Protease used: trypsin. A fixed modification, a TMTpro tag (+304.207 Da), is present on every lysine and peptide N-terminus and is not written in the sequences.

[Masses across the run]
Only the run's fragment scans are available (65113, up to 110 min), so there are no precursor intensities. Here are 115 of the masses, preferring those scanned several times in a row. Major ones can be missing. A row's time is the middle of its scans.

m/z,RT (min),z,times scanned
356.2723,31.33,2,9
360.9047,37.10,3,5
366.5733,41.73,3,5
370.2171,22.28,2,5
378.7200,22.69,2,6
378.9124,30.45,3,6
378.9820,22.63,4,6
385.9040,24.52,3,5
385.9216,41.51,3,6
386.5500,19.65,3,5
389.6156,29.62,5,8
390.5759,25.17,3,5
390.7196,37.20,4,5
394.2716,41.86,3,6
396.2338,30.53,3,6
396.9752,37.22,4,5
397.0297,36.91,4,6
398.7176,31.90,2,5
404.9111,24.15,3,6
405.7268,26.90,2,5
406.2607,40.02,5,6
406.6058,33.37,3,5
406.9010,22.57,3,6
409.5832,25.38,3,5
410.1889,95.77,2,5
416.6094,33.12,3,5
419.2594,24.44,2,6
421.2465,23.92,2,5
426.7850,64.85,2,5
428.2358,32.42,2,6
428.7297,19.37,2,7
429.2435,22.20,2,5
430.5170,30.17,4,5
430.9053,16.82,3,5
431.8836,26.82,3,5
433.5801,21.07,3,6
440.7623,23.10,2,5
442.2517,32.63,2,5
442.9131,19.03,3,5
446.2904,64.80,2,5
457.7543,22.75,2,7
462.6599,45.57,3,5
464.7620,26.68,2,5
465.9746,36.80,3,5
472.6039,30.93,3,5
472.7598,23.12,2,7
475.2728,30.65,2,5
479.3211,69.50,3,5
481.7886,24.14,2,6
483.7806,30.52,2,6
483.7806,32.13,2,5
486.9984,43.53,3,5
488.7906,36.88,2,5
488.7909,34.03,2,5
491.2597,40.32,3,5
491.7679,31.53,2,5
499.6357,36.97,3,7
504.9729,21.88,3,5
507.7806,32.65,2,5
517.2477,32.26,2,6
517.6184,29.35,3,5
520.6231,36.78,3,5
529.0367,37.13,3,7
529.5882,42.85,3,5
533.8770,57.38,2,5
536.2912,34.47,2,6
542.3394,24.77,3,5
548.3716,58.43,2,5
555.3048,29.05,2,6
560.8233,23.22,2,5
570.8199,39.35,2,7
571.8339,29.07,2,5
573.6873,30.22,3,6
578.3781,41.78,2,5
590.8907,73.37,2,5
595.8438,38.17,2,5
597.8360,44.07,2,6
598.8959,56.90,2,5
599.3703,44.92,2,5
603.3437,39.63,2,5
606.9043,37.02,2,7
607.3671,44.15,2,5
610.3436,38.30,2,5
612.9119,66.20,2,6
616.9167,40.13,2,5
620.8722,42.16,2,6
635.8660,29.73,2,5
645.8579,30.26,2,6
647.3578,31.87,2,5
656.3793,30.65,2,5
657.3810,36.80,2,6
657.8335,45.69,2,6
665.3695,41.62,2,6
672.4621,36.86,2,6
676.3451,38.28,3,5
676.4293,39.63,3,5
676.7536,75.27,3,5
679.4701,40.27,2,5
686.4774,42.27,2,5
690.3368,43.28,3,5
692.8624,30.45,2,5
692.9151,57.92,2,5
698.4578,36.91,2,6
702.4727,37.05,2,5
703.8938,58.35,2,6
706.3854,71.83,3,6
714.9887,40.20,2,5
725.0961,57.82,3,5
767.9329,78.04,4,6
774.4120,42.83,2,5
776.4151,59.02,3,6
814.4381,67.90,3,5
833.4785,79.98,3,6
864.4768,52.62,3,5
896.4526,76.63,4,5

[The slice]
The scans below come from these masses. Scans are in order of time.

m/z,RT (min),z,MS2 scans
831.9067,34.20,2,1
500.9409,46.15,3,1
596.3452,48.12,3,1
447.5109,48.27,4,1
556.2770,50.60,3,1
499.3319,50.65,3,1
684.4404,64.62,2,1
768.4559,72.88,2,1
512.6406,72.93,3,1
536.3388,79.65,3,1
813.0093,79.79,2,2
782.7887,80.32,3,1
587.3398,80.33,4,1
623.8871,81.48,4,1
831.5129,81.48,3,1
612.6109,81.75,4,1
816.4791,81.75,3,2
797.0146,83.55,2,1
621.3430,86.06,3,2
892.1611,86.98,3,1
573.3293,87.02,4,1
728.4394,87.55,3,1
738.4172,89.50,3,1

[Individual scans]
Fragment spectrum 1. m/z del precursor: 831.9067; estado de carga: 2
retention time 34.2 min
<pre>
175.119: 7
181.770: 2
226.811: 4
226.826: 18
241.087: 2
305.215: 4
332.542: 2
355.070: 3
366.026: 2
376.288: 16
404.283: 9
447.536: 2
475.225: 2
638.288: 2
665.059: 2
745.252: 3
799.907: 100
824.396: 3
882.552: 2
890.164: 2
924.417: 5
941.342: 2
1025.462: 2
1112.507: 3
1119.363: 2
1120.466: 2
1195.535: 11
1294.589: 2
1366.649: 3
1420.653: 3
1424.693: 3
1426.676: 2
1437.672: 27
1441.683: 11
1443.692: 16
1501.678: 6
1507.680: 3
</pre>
ID: VM(ox)STGQTYNADR
Conf.: 99%
Runners-up: none
Fragment annotation: {"p-CH4SO++": 799.907, "a1": 376.288, "y11-CH4SO": 1195.535, "b1": 404.283, "y1": 175.119, "y8": 924.417, "whole tag": 305.215, "y10": 1112.507, "b11-CH4SO": 1424.693, "y9": 1025.462, "y4": 475.225, "y5": 638.288}

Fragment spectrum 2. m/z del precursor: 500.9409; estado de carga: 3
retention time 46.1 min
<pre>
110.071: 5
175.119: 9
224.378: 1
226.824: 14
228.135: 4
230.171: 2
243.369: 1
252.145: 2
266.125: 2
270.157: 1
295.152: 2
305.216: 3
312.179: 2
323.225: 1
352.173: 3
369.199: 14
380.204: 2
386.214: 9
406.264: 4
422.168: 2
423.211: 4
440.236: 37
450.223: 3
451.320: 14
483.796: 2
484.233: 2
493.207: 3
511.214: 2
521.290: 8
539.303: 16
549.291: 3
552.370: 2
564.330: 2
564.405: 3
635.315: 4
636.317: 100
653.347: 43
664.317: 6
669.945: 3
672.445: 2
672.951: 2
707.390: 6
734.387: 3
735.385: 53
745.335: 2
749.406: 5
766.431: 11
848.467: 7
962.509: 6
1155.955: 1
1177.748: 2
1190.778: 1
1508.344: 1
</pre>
ID: TDDVINVAGHR
Conf.: 99%
Runners-up: none
Fragment annotation: {"b3": 636.317, "b4": 735.385, "y6": 653.347, "y4": 440.236, "y5": 539.303, "y3": 369.199, "y7": 766.431, "y1": 175.119, "b2": 521.290, "b5": 848.467, "a4": 707.390, "b6": 962.509, "H immonium": 110.071, "y7-NH3": 749.406, "y4-NH3": 423.211, "b1": 406.264, "internal-IN": 228.135, "y3-NH3": 352.173, "whole tag": 305.216, "y2-NH3": 295.152, "internal-AGH": 266.125, "y2": 312.179, "y5++": 270.157}

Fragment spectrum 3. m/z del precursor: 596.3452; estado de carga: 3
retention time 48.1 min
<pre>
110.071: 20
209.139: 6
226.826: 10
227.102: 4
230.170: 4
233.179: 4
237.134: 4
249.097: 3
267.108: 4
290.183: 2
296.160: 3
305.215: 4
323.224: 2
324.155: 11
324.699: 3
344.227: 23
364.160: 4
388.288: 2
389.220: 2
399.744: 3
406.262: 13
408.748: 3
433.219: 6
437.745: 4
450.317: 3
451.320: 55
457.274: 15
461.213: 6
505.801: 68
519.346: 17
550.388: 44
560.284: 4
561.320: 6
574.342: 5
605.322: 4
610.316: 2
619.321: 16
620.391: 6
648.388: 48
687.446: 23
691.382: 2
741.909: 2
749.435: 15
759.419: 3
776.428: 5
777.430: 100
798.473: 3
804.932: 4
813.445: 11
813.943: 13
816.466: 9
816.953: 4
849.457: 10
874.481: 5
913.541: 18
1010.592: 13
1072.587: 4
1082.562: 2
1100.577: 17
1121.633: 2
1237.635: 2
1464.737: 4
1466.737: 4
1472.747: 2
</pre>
ID: TLEEPPEHVK
Conf.: 99%
Runners-up: none
Fragment annotation: {"b4": 777.430, "y6++": 505.801, "y1": 451.320, "b3": 648.388, "y2": 550.388, "y3++": 344.227, "y3": 687.446, "H immonium": 110.071, "y5": 913.541, "b2": 519.346, "b7": 1100.577, "b8++": 619.321, "a4": 749.435, "y5++": 457.274, "b1": 406.262, "y6": 1010.592, "internal-EPP": 324.155, "internal-PPEH": 461.213, "y7-H2O++": 561.320, "a3": 620.391, "internal-HV-CO": 209.139, "b5": 874.481, "internal-PEH": 364.160, "whole tag": 305.215, "a7": 1072.587, "internal-HV": 237.134, "internal-PPEHV": 560.284, "internal-EH": 267.108, "internal-EP": 227.102, "y4++": 408.748, "y4-H2O": 798.473, "b4-H2O": 759.419, "y4-H2O++": 399.744, "internal-EH-H2O": 249.097, "b8-H2O++": 610.316, "b8": 1237.635, "y9++": 691.382, "b7-H2O": 1082.562, "y7-H2O": 1121.633}

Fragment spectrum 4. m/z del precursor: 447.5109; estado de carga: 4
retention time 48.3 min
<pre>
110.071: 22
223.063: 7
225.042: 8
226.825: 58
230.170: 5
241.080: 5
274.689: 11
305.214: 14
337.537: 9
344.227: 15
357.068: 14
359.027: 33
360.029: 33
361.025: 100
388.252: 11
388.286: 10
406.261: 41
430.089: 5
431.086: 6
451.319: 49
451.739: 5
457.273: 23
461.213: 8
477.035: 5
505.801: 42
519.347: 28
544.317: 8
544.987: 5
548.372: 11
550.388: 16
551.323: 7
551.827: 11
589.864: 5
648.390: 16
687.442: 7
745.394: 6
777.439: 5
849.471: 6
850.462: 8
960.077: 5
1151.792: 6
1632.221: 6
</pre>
The same neutral mass as scan 3, at another charge and at about the same time. Recurring here: that scan's b3, b4, y1, y2, y3, y3++, y5++ and y6++.
ID: TLEEPPEHVK
Conf.: 99%
Runners-up: none
Fragment annotation: {"y1": 451.319, "y6++": 505.801, "b1": 406.261, "b2": 519.347, "y5++": 457.273, "H immonium": 110.071, "b3": 648.390, "y2": 550.388, "y3++": 344.227, "whole tag": 305.214, "y6+++": 337.537, "internal-PPEH": 461.213, "y3": 687.442, "b4": 777.439}

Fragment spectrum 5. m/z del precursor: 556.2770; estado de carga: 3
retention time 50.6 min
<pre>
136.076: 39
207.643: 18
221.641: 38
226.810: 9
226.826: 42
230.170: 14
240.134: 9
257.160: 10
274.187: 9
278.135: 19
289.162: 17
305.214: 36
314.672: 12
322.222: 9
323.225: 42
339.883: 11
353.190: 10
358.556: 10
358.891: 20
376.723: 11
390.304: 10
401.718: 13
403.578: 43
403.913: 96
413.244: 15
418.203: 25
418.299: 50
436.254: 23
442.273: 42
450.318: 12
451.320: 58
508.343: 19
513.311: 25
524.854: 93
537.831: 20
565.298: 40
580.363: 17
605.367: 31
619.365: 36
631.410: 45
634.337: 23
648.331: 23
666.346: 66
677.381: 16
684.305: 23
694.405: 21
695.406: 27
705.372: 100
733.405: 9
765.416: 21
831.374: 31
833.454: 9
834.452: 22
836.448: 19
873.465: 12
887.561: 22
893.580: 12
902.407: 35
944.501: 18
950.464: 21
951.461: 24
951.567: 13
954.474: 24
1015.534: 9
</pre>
ID: METVAFEHENR
Conf.: 99%
Runners-up: none
Fragment annotation: {"b3": 666.346, "b2": 565.298, "whole tag": 305.214, "y7": 902.407, "y6": 831.374, "y3": 418.203, "b1": 436.254, "y5": 684.305, "b3-H2O": 648.331, "b4": 765.416, "y4++": 278.135, "b5": 836.448, "y2": 289.162}

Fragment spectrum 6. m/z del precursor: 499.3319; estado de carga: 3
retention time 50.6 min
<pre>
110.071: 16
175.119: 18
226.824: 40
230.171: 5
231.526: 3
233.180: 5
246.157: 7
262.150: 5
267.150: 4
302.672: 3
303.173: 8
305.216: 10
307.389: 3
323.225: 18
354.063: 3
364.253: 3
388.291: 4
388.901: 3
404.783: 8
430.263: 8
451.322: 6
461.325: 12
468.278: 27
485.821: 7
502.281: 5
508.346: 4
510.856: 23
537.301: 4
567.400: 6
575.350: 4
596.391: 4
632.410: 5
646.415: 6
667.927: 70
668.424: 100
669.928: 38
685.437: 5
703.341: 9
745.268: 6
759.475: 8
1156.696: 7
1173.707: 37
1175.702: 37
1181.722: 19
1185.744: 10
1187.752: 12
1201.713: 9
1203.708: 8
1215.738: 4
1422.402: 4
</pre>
ID: KAIVITSR
Conf.: 90%
Runners-up: none
Fragment annotation: {"b4++": 510.856, "y1": 175.119, "b3++": 461.325, "whole tag": 305.216, "b2++": 404.783, "y7": 759.475, "b5++": 567.400, "y2": 262.150, "y5": 575.350}

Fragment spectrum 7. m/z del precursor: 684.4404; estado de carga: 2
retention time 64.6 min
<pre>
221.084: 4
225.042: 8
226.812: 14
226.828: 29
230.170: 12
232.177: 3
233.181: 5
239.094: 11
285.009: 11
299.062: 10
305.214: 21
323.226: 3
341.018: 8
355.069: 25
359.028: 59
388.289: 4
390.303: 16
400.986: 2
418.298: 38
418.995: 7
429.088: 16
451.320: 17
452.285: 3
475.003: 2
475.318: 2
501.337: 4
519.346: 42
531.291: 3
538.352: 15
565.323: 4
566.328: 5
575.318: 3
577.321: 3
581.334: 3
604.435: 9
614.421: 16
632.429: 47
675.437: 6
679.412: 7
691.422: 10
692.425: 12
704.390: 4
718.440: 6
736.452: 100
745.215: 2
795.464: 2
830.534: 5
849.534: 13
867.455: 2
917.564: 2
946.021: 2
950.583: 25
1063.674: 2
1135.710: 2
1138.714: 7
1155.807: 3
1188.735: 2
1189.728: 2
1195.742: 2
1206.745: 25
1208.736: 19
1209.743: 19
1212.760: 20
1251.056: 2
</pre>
ID: ITLPTSK
Conf.: 95%
Runners-up: none
Fragment annotation: {"y4": 736.452, "b3": 632.429, "b2": 519.346, "b1": 418.298, "y6": 950.583, "whole tag": 305.214, "y1": 451.320, "b3-H2O": 614.421, "a1": 390.303, "y2": 538.352, "y5": 849.534, "a3": 604.435, "p-H2O++": 675.437, "y4-H2O": 718.440, "b5": 830.534, "b2-H2O": 501.337, "b6": 917.564}

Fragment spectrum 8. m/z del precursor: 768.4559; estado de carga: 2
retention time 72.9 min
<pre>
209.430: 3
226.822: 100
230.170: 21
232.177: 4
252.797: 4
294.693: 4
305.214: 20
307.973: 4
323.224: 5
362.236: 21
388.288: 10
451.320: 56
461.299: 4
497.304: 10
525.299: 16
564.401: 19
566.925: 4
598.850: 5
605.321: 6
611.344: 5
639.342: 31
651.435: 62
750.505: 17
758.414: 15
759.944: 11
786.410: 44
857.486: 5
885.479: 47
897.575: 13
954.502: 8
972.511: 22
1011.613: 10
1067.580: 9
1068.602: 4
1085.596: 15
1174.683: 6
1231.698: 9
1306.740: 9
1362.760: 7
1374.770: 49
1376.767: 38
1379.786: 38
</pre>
ID: GYNFVSLK
Conf.: 99%
Runners-up: none
Fragment annotation: {"y3": 651.435, "y1": 451.320, "b5": 885.479, "b4": 786.410, "b3": 639.342, "b6": 972.511, "b1": 362.236, "whole tag": 305.214, "y2": 564.401, "y4": 750.505, "b2": 525.299, "b7": 1085.596, "a4": 758.414, "y5": 897.575, "p-NH3++": 759.944, "a2": 497.304, "y6": 1011.613, "b7-H2O": 1067.580, "b6-H2O": 954.502, "y7": 1174.683, "a5": 857.486, "a3": 611.344}

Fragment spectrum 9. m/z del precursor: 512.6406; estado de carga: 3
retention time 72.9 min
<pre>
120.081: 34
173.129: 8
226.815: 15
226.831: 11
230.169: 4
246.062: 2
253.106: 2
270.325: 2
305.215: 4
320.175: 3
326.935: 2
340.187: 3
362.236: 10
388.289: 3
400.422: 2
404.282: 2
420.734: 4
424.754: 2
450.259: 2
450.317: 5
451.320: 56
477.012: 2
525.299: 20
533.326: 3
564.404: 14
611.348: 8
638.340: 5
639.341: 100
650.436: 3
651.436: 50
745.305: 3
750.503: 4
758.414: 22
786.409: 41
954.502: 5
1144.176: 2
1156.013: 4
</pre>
The same neutral mass as scan 8, in a different charge state and at about the same time. The peaks in common include that scan's b1, b2, b3, b4, y1, y2, y3 and y4.
ID: GYNFVSLK
Conf.: 99%
Runners-up: none
Fragment annotation: {"b3": 639.341, "y1": 451.320, "y3": 651.436, "b4": 786.409, "F immonium": 120.081, "a4": 758.414, "b2": 525.299, "y2": 564.404, "b1": 362.236, "a3": 611.348, "b6-H2O": 954.502, "y4": 750.503, "whole tag": 305.215}

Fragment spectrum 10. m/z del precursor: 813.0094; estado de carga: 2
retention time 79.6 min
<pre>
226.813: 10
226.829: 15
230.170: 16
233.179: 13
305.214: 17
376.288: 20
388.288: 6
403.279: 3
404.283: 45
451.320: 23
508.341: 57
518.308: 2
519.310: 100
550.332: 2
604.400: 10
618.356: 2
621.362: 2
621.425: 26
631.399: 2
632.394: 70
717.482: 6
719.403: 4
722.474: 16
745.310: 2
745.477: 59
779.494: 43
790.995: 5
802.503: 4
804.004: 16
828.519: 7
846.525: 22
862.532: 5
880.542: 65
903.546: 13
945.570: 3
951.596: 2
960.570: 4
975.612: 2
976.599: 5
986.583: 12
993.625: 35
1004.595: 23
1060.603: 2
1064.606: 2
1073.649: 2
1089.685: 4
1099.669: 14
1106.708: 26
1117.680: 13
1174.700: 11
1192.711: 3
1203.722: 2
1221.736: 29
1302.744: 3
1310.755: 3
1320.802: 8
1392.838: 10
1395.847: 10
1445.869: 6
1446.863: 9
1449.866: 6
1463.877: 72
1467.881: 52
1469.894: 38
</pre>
ID: VDIITGTLGK
Conf.: 99%
Runners-up: none
Fragment annotation: {"b2": 519.310, "b3": 632.394, "y6": 880.542, "b4": 745.477, "y2": 508.341, "b1": 404.283, "y5": 779.494, "y7": 993.625, "y9": 1221.736, "y3": 621.425, "y8": 1106.708, "b7": 1004.595, "y1": 451.320, "b5": 846.525, "a1": 376.288, "whole tag": 305.214, "p-H2O++": 804.004, "y4": 722.474, "b8-H2O": 1099.669, "b8": 1117.680, "b6": 903.546, "b7-H2O": 986.583, "b9": 1174.700, "a3": 604.400, "b5-H2O": 828.519, "a4": 717.482, "y7-NH3": 976.599, "y6-H2O": 862.532, "y8-NH3": 1089.685, "y9-H2O": 1203.722, "y7-H2O": 975.612}

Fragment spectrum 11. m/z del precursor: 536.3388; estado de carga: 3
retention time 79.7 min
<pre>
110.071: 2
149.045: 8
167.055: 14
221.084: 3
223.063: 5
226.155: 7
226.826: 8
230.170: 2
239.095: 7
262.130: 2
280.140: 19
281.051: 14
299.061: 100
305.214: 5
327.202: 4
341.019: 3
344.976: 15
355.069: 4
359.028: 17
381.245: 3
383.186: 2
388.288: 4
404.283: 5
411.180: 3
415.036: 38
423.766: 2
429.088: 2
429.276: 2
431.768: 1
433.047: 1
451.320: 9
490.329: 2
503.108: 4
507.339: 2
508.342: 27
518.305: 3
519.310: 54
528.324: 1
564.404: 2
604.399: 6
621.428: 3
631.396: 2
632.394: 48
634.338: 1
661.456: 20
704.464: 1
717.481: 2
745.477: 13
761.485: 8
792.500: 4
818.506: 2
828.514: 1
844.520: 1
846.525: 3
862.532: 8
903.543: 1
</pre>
Compared with scan 10, this peptide measures about 18.01 Da lighter. Shared peaks include scan 10's b2, b3, b4, b5, b6, y1, y2 and y3. Moved by the same mass: that scan's y4 to 704.464, y5 to 761.485, y6 to 862.532.
ID: VDIITGT(-h2o)LGK
Conf.: 90%
Runners-up: none
Fragment annotation: {"b2": 519.310, "b3": 632.394, "y2": 508.342, "b4": 745.477, "y1": 451.320, "y6": 862.532, "y5": 761.485, "a3": 604.399, "b1": 404.283, "whole tag": 305.214, "y5++": 381.245, "y3": 621.428, "b5": 846.525, "y2-H2O": 490.329, "a4": 717.481, "b6": 903.543, "y6-H2O": 844.520, "b5-H2O": 828.514, "y4": 704.464, "y6++": 431.768}

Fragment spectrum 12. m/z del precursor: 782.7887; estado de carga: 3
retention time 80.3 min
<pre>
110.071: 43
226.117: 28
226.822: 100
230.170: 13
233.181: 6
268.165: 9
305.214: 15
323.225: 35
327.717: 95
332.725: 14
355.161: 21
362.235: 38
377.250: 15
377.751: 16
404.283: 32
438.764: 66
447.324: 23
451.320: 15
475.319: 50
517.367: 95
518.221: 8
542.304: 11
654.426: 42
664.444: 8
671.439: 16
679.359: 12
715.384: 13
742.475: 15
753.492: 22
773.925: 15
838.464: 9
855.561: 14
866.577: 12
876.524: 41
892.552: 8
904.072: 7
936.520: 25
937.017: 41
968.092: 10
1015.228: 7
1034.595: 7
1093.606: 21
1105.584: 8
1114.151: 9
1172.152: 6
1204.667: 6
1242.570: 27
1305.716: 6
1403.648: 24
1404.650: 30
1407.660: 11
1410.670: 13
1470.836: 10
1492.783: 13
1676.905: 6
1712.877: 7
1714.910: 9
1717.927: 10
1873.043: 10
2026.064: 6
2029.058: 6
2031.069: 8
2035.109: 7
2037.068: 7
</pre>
ID: GIPVALWTVNDPDRGK
Conf.: 99%
Runners-up: none
Fragment annotation: {"y5++": 438.764, "b2": 475.319, "y5": 876.524, "y14++ isotope": 937.017, "b1": 362.235, "y14++": 936.520, "a2": 447.324, "b4": 671.439, "b5": 742.475, "whole tag": 305.214, "y1": 451.320, "y3++": 332.725, "b6": 855.561, "b11": 1470.836, "internal-PVA": 268.165, "y12++": 838.464, "y7": 1105.584, "y3": 664.444, "y9": 1305.716, "y8": 1204.667}

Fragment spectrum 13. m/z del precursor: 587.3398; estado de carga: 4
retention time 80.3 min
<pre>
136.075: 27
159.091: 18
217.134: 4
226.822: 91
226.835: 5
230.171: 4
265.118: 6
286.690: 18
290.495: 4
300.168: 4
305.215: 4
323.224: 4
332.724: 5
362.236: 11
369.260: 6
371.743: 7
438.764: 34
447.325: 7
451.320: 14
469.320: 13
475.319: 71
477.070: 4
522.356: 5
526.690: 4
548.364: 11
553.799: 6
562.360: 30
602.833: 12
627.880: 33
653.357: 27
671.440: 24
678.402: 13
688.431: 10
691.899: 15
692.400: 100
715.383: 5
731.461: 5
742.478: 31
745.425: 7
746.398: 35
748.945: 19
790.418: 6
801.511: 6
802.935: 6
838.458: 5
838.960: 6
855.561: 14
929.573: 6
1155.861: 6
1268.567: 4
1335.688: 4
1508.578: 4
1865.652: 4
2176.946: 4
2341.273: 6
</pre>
The same neutral mass as scan 12, in a different charge state and at about the same time. Recurring here: that scan's b2, b4, b5, b6, y1, y3++, y5++ and y12++.
ID: GIPVALWTVNDPDRGK
Conf.: 99%
Runners-up: none
Fragment annotation: {"b2": 475.319, "y10++": 746.398, "y5++": 438.764, "b5": 742.478, "y9++": 653.357, "b4": 671.440, "W immonium": 159.091, "y1": 451.320, "b6": 855.561, "y8++": 602.833, "b1": 362.236, "a2": 447.325, "y11++": 802.935, "y12++ isotope": 838.960, "y3++": 332.724, "y12++": 838.458, "whole tag": 305.215}

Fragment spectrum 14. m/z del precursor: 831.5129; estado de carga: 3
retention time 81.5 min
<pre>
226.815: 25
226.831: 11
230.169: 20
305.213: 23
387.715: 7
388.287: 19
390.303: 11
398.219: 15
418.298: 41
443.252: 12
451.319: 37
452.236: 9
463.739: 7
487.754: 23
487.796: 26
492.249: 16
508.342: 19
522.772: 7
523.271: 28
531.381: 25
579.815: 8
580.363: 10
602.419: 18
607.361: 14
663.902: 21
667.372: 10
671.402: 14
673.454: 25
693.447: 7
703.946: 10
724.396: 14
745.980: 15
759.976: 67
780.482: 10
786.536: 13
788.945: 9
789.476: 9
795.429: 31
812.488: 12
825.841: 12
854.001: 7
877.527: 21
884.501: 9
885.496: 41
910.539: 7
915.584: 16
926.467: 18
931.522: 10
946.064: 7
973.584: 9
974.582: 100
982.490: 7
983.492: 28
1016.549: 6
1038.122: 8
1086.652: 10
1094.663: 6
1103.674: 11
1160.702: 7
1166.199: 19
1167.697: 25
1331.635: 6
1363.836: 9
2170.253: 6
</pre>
ID: LIAALEGNKPPSLEK
Conf.: 99%
Runners-up: none
Fragment annotation: {"y6": 974.582, "b9++": 759.976, "b1": 418.298, "y1": 451.319, "y6++": 487.796, "b4": 673.454, "b2": 531.381, "whole tag": 305.213, "y5": 877.527, "b3": 602.419, "b6": 915.584, "b5": 786.536, "p-NH3+++": 825.841, "a1": 390.303, "b8": 1086.652, "y7++": 703.946, "y2": 580.363, "y4": 780.482, "y9++": 789.476, "y14++": 1038.122, "y3": 693.447, "y11++": 910.539, "y12++": 946.064, "y10++": 854.001}
Apparently also in the isolation window: GSFAGAMGYGQFMPSSYK/3 at m/z 832.09, with b4 667.372, b5 724.396, b6 795.429, y5 885.496, b7 926.467, b8 983.492, b11 1331.635

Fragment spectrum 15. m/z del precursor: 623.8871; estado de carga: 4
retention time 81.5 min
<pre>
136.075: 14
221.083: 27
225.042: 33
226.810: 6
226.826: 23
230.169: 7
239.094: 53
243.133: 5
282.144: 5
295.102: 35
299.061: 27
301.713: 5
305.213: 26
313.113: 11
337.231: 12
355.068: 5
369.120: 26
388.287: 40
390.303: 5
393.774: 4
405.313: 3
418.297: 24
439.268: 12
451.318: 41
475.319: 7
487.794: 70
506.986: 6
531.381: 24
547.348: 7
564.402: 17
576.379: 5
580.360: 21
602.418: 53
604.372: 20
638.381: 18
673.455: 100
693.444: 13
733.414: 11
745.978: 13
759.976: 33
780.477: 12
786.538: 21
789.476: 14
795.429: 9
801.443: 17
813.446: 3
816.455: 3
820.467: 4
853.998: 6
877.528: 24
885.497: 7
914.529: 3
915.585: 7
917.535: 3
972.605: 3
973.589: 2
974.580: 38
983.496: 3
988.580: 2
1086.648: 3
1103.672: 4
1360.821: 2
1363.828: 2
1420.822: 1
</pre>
Same neutral mass as scan 14, at another charge and at about the same time. Shared peaks include that scan's y2, y3, y4, y5, y6, y6++, y9++ and y10++.
ID: LIAALEGNKPPSLEK
Conf.: 99%
Runners-up: none
Fragment annotation: {"b4": 673.455, "y6++": 487.794, "b3": 602.418, "y1": 451.318, "y6": 974.580, "b9++": 759.976, "whole tag": 305.213, "y5": 877.528, "b2": 531.381, "b1": 418.297, "y2": 580.360, "b5": 786.538, "internal-GNK": 604.372, "y9++": 789.476, "y3": 693.444, "y5++": 439.268, "y4": 780.477, "internal-EGNK": 733.414, "b6": 915.585, "internal-NK": 547.348, "y10++": 853.998, "a1": 390.303, "internal-PPS": 282.144, "internal-LE": 243.133, "b8": 1086.648, "b7": 972.605}

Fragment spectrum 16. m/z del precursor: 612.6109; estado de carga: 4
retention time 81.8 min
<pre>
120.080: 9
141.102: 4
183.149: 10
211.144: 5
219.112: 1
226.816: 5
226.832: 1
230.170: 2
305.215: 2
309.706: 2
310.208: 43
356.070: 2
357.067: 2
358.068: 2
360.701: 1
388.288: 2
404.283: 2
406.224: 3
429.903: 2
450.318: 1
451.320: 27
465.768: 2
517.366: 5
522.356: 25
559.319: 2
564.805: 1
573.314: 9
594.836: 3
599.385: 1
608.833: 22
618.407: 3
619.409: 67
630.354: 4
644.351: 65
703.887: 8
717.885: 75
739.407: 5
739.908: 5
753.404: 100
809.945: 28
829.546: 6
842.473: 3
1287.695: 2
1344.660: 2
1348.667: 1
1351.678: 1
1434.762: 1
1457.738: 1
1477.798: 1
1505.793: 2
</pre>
ID: SGRDPISQAAFALPLPAK
Conf.: 99%
Runners-up: none
Fragment annotation: {"b12++": 753.404, "b11++": 717.885, "y3": 619.409, "b10++": 644.351, "y3++": 310.208, "b13++": 809.945, "y1": 451.320, "y2": 522.356, "b9++": 608.833, "internal-PI-CO": 183.149, "b8++": 573.314, "F immonium": 120.080, "y5": 829.546, "internal-PI": 211.144, "b10": 1287.695, "b6++": 465.768, "b12": 1505.793, "whole tag": 305.215, "a12": 1477.798, "b11": 1434.762, "b4++": 360.701, "internal-AF": 219.112, "b8-NH3++": 564.805}

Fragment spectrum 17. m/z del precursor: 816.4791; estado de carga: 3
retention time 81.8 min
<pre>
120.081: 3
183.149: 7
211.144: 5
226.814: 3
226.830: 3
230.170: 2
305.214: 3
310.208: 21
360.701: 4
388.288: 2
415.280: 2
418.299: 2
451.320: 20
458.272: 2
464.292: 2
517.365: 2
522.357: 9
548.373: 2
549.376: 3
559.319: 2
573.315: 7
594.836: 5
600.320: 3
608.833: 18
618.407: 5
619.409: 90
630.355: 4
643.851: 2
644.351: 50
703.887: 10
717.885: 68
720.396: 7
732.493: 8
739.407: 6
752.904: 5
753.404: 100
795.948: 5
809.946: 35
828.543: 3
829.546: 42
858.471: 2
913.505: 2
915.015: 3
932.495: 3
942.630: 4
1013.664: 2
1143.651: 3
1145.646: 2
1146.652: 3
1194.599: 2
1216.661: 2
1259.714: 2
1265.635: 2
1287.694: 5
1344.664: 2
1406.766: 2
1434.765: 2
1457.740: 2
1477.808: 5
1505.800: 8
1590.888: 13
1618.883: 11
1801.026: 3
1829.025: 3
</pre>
Same neutral mass as scan 16, at another charge and at about the same time. Recurring here: that scan's b12, b12++, b13++, y1, y2, y3, y3++ and y5.
ID: SGRDPISQAAFALPLPAK
Conf.: 99%
Runners-up: none
Fragment annotation: {"b12++": 753.404, "y3": 619.409, "b11++": 717.885, "b10++": 644.351, "y5": 829.546, "b13++": 809.946, "y3++": 310.208, "y1": 451.320, "b9++": 608.833, "a13": 1590.888, "b13": 1618.883, "y2": 522.357, "b12": 1505.800, "y4": 732.493, "b8++": 573.315, "internal-PI-CO": 183.149, "b4": 720.396, "internal-PI": 211.144, "b10": 1287.694, "a12": 1477.808, "b4++": 360.701, "y6": 942.630, "b9-NH3++": 600.320, "a15": 1801.026, "b15++": 915.015, "F immonium": 120.081, "b15": 1829.025, "whole tag": 305.214, "b11": 1434.765, "b14++": 858.471, "a11": 1406.766, "b6-NH3": 913.505, "y7": 1013.664, "y5++": 415.280, "b9": 1216.661}

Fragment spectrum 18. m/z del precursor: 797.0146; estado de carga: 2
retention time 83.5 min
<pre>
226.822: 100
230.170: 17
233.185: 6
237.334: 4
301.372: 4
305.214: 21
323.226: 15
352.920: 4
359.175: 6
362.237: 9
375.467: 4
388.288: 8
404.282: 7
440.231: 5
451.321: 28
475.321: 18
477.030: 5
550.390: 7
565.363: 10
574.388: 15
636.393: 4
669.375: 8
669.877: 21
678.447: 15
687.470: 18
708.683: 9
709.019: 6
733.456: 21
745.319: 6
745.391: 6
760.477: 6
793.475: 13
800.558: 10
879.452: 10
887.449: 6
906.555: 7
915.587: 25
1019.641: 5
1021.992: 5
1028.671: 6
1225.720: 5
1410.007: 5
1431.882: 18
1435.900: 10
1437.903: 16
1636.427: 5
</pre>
ID: GIVLLDINK
Conf.: 99%
Runners-up: none
Fragment annotation: {"y1": 451.321, "b6": 915.587, "whole tag": 305.214, "b4": 687.470, "b2": 475.321, "b3": 574.388, "y3": 678.447, "y4": 793.475, "b5": 800.558, "y2": 565.363, "b1": 362.237, "y5": 906.555, "b7": 1028.671, "y6": 1019.641}

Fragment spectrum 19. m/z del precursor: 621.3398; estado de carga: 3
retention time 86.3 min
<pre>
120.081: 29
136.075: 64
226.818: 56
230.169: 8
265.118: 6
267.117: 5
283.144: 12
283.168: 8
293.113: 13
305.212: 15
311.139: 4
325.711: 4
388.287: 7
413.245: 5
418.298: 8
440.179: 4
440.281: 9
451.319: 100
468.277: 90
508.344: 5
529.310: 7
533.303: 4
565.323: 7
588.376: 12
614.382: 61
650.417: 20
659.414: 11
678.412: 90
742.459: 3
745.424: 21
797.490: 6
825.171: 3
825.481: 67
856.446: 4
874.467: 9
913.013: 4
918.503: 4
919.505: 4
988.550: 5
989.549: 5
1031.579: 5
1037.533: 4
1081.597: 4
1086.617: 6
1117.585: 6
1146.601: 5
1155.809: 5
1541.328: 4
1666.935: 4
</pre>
ID: YPIFYEMYK
Conf.: 99%
Runners-up: none
Fragment annotation: {"y1": 451.319, "b1": 468.277, "b3": 678.412, "b4": 825.481, "Y immonium": 136.075, "y2": 614.382, "F immonium": 120.081, "y3": 745.424, "a3": 650.417, "whole tag": 305.212, "internal-YE": 293.113, "internal-FY-CO": 283.144, "a1": 440.281, "y4": 874.467, "b2": 565.323, "internal-YE-CO": 265.118, "b6": 1117.585, "a4": 797.490, "b5 isotope": 989.549, "b5": 988.550, "y5": 1037.533, "y4-H2O": 856.446, "internal-FY": 311.139, "internal-FYE": 440.179}

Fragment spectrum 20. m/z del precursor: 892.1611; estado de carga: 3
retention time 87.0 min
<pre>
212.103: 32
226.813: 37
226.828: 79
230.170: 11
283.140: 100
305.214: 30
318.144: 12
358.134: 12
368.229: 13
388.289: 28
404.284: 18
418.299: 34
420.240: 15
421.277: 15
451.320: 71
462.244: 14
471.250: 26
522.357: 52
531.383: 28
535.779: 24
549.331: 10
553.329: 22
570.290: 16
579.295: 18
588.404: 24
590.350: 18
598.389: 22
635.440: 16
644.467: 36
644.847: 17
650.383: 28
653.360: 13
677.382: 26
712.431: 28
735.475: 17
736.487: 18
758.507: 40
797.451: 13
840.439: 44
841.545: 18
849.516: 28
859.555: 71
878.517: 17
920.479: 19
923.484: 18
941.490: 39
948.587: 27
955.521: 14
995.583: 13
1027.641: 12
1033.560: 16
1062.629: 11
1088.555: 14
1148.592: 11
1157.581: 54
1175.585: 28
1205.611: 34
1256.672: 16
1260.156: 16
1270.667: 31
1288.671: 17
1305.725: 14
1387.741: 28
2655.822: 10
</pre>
ID: VIAFNVNQDISSSMQTLAK
Conf.: 99%
Runners-up: none
Fragment annotation: {"y1": 451.320, "y2": 522.357, "whole tag": 305.214, "b5": 849.516, "b6": 948.587, "b3": 588.404, "b1": 404.284, "y4": 736.487, "b4": 735.475, "b9-NH3": 1288.671, "y3": 635.440, "y9": 1256.672, "b9": 1305.725, "y6": 995.583, "internal-NQD": 358.134, "b7": 1062.629}

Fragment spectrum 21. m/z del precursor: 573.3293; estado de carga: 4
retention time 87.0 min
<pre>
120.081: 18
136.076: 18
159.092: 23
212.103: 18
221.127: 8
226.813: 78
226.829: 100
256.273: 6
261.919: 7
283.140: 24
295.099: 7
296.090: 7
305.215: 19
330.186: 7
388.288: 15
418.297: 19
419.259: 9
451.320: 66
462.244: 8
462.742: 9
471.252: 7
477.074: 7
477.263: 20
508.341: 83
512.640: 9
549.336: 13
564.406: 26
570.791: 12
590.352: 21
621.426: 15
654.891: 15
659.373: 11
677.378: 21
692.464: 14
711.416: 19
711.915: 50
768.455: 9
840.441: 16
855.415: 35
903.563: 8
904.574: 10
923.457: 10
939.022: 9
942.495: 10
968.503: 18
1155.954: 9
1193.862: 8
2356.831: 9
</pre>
ID: DGISYTFSIVPNALGK
Conf.: 99%
Runners-up: none
Fragment annotation: {"y2": 508.341, "y1": 451.320, "internal-PNA": 283.140, "b3": 590.352, "b4": 677.378, "b2": 477.263, "whole tag": 305.215, "Y immonium": 136.076, "F immonium": 120.081, "b5": 840.441, "y3": 621.426, "y4": 692.464, "b4-H2O": 659.373, "y6": 903.563}

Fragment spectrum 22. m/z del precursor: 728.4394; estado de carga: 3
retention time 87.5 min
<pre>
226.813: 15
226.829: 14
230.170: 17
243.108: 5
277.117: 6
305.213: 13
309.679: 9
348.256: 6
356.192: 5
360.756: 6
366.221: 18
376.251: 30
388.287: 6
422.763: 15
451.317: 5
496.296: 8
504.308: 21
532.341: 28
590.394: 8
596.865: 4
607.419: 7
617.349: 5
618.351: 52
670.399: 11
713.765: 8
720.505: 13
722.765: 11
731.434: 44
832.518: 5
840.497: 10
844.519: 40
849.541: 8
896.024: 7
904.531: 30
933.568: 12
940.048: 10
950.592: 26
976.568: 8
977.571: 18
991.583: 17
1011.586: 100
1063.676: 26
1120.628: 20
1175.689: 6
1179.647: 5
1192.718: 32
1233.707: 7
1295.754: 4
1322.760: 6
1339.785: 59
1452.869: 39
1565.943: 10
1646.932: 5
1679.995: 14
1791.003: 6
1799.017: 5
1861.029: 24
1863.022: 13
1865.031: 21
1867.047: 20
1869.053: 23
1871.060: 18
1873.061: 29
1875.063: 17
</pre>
ID: AQNLLFEITELKR
Conf.: 99%
Runners-up: none
Fragment annotation: {"y8": 1339.785, "b3": 618.351, "b4": 731.434, "b5": 844.519, "y9": 1452.869, "y7": 1192.718, "b1": 376.251, "y12++": 904.531, "y6++": 532.341, "y6": 1063.676, "y5": 950.592, "b2": 504.308, "b7": 1120.628, "b6": 991.583, "y11": 1679.995, "whole tag": 305.213, "y3": 720.505, "y5-NH3": 933.568, "p-NH3+++": 722.765, "y8++": 670.399, "y10": 1565.943, "y11++": 840.497, "y4": 849.541, "y2-NH3": 590.394, "y2": 607.419, "y12-NH3++": 896.024, "b8": 1233.707, "a1": 348.256, "y7-NH3": 1175.689, "internal-FE": 277.117, "y3++": 360.756, "y8-NH3": 1322.760, "internal-QNL": 356.192, "internal-QN": 243.108, "y4-NH3": 832.518, "y7++": 596.865}

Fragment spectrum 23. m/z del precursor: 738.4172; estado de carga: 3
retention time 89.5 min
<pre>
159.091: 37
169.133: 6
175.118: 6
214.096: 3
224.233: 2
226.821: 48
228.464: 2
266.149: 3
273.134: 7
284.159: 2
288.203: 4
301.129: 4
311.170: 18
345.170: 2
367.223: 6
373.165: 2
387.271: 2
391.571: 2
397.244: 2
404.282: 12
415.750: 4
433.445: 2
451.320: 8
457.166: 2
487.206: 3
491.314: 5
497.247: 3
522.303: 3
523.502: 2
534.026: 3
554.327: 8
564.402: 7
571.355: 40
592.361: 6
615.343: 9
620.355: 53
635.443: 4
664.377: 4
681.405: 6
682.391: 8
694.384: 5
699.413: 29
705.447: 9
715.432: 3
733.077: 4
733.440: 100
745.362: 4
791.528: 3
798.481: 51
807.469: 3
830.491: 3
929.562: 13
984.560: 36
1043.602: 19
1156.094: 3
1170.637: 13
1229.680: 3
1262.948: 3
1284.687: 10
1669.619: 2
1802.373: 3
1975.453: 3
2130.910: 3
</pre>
ID: VSELPVNWWVQPSVIR
Conf.: 99%
Runners-up: none
Fragment annotation: {"b4": 733.440, "b3": 620.355, "y7": 798.481, "y5": 571.355, "W immonium": 159.091, "y8": 984.560, "y6": 699.413, "b7": 1043.602, "internal-PVN": 311.170, "y9": 1170.637, "b6": 929.562, "b1": 404.282, "y10": 1284.687, "a4": 705.447, "y6-NH3": 682.391, "y5-NH3": 554.327, "internal-NW-CO": 273.134, "y1": 175.118, "y6-H2O": 681.405, "a3": 592.361, "b2": 491.314, "internal-NW": 301.129, "y2": 288.203, "b4-H2O": 715.432, "b8": 1229.680, "internal-PSV-H2O": 266.149, "b5": 830.491, "internal-NWW": 487.206, "internal-PVNW": 497.247, "internal-WW-CO": 345.170, "internal-PSV": 284.159, "internal-WW": 373.165, "y3": 387.271, "internal-PSVI": 397.244}

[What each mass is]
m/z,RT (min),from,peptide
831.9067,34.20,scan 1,VM(ox)STGQTYNADR
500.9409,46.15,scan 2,TDDVINVAGHR
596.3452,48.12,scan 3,TLEEPPEHVK
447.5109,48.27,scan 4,TLEEPPEHVK
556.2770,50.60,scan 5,METVAFEHENR
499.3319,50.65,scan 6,KAIVITSR
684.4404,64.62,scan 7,ITLPTSK
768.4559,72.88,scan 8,GYNFVSLK
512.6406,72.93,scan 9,GYNFVSLK
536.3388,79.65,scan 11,VDIITGT(-h2o)LGK
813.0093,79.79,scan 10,VDIITGTLGK
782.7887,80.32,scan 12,GIPVALWTVNDPDRGK
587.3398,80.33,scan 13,GIPVALWTVNDPDRGK
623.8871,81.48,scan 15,LIAALEGNKPPSLEK
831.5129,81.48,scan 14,LIAALEGNKPPSLEK
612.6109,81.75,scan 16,SGRDPISQAAFALPLPAK
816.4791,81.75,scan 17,SGRDPISQAAFALPLPAK
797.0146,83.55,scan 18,GIVLLDINK
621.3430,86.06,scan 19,YPIFYEMYK
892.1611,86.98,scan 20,VIAFNVNQDISSSMQTLAK
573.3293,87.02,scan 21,DGISYTFSIVPNALGK
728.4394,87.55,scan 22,AQNLLFEITELKR
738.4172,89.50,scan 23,VSELPVNWWVQPSVIR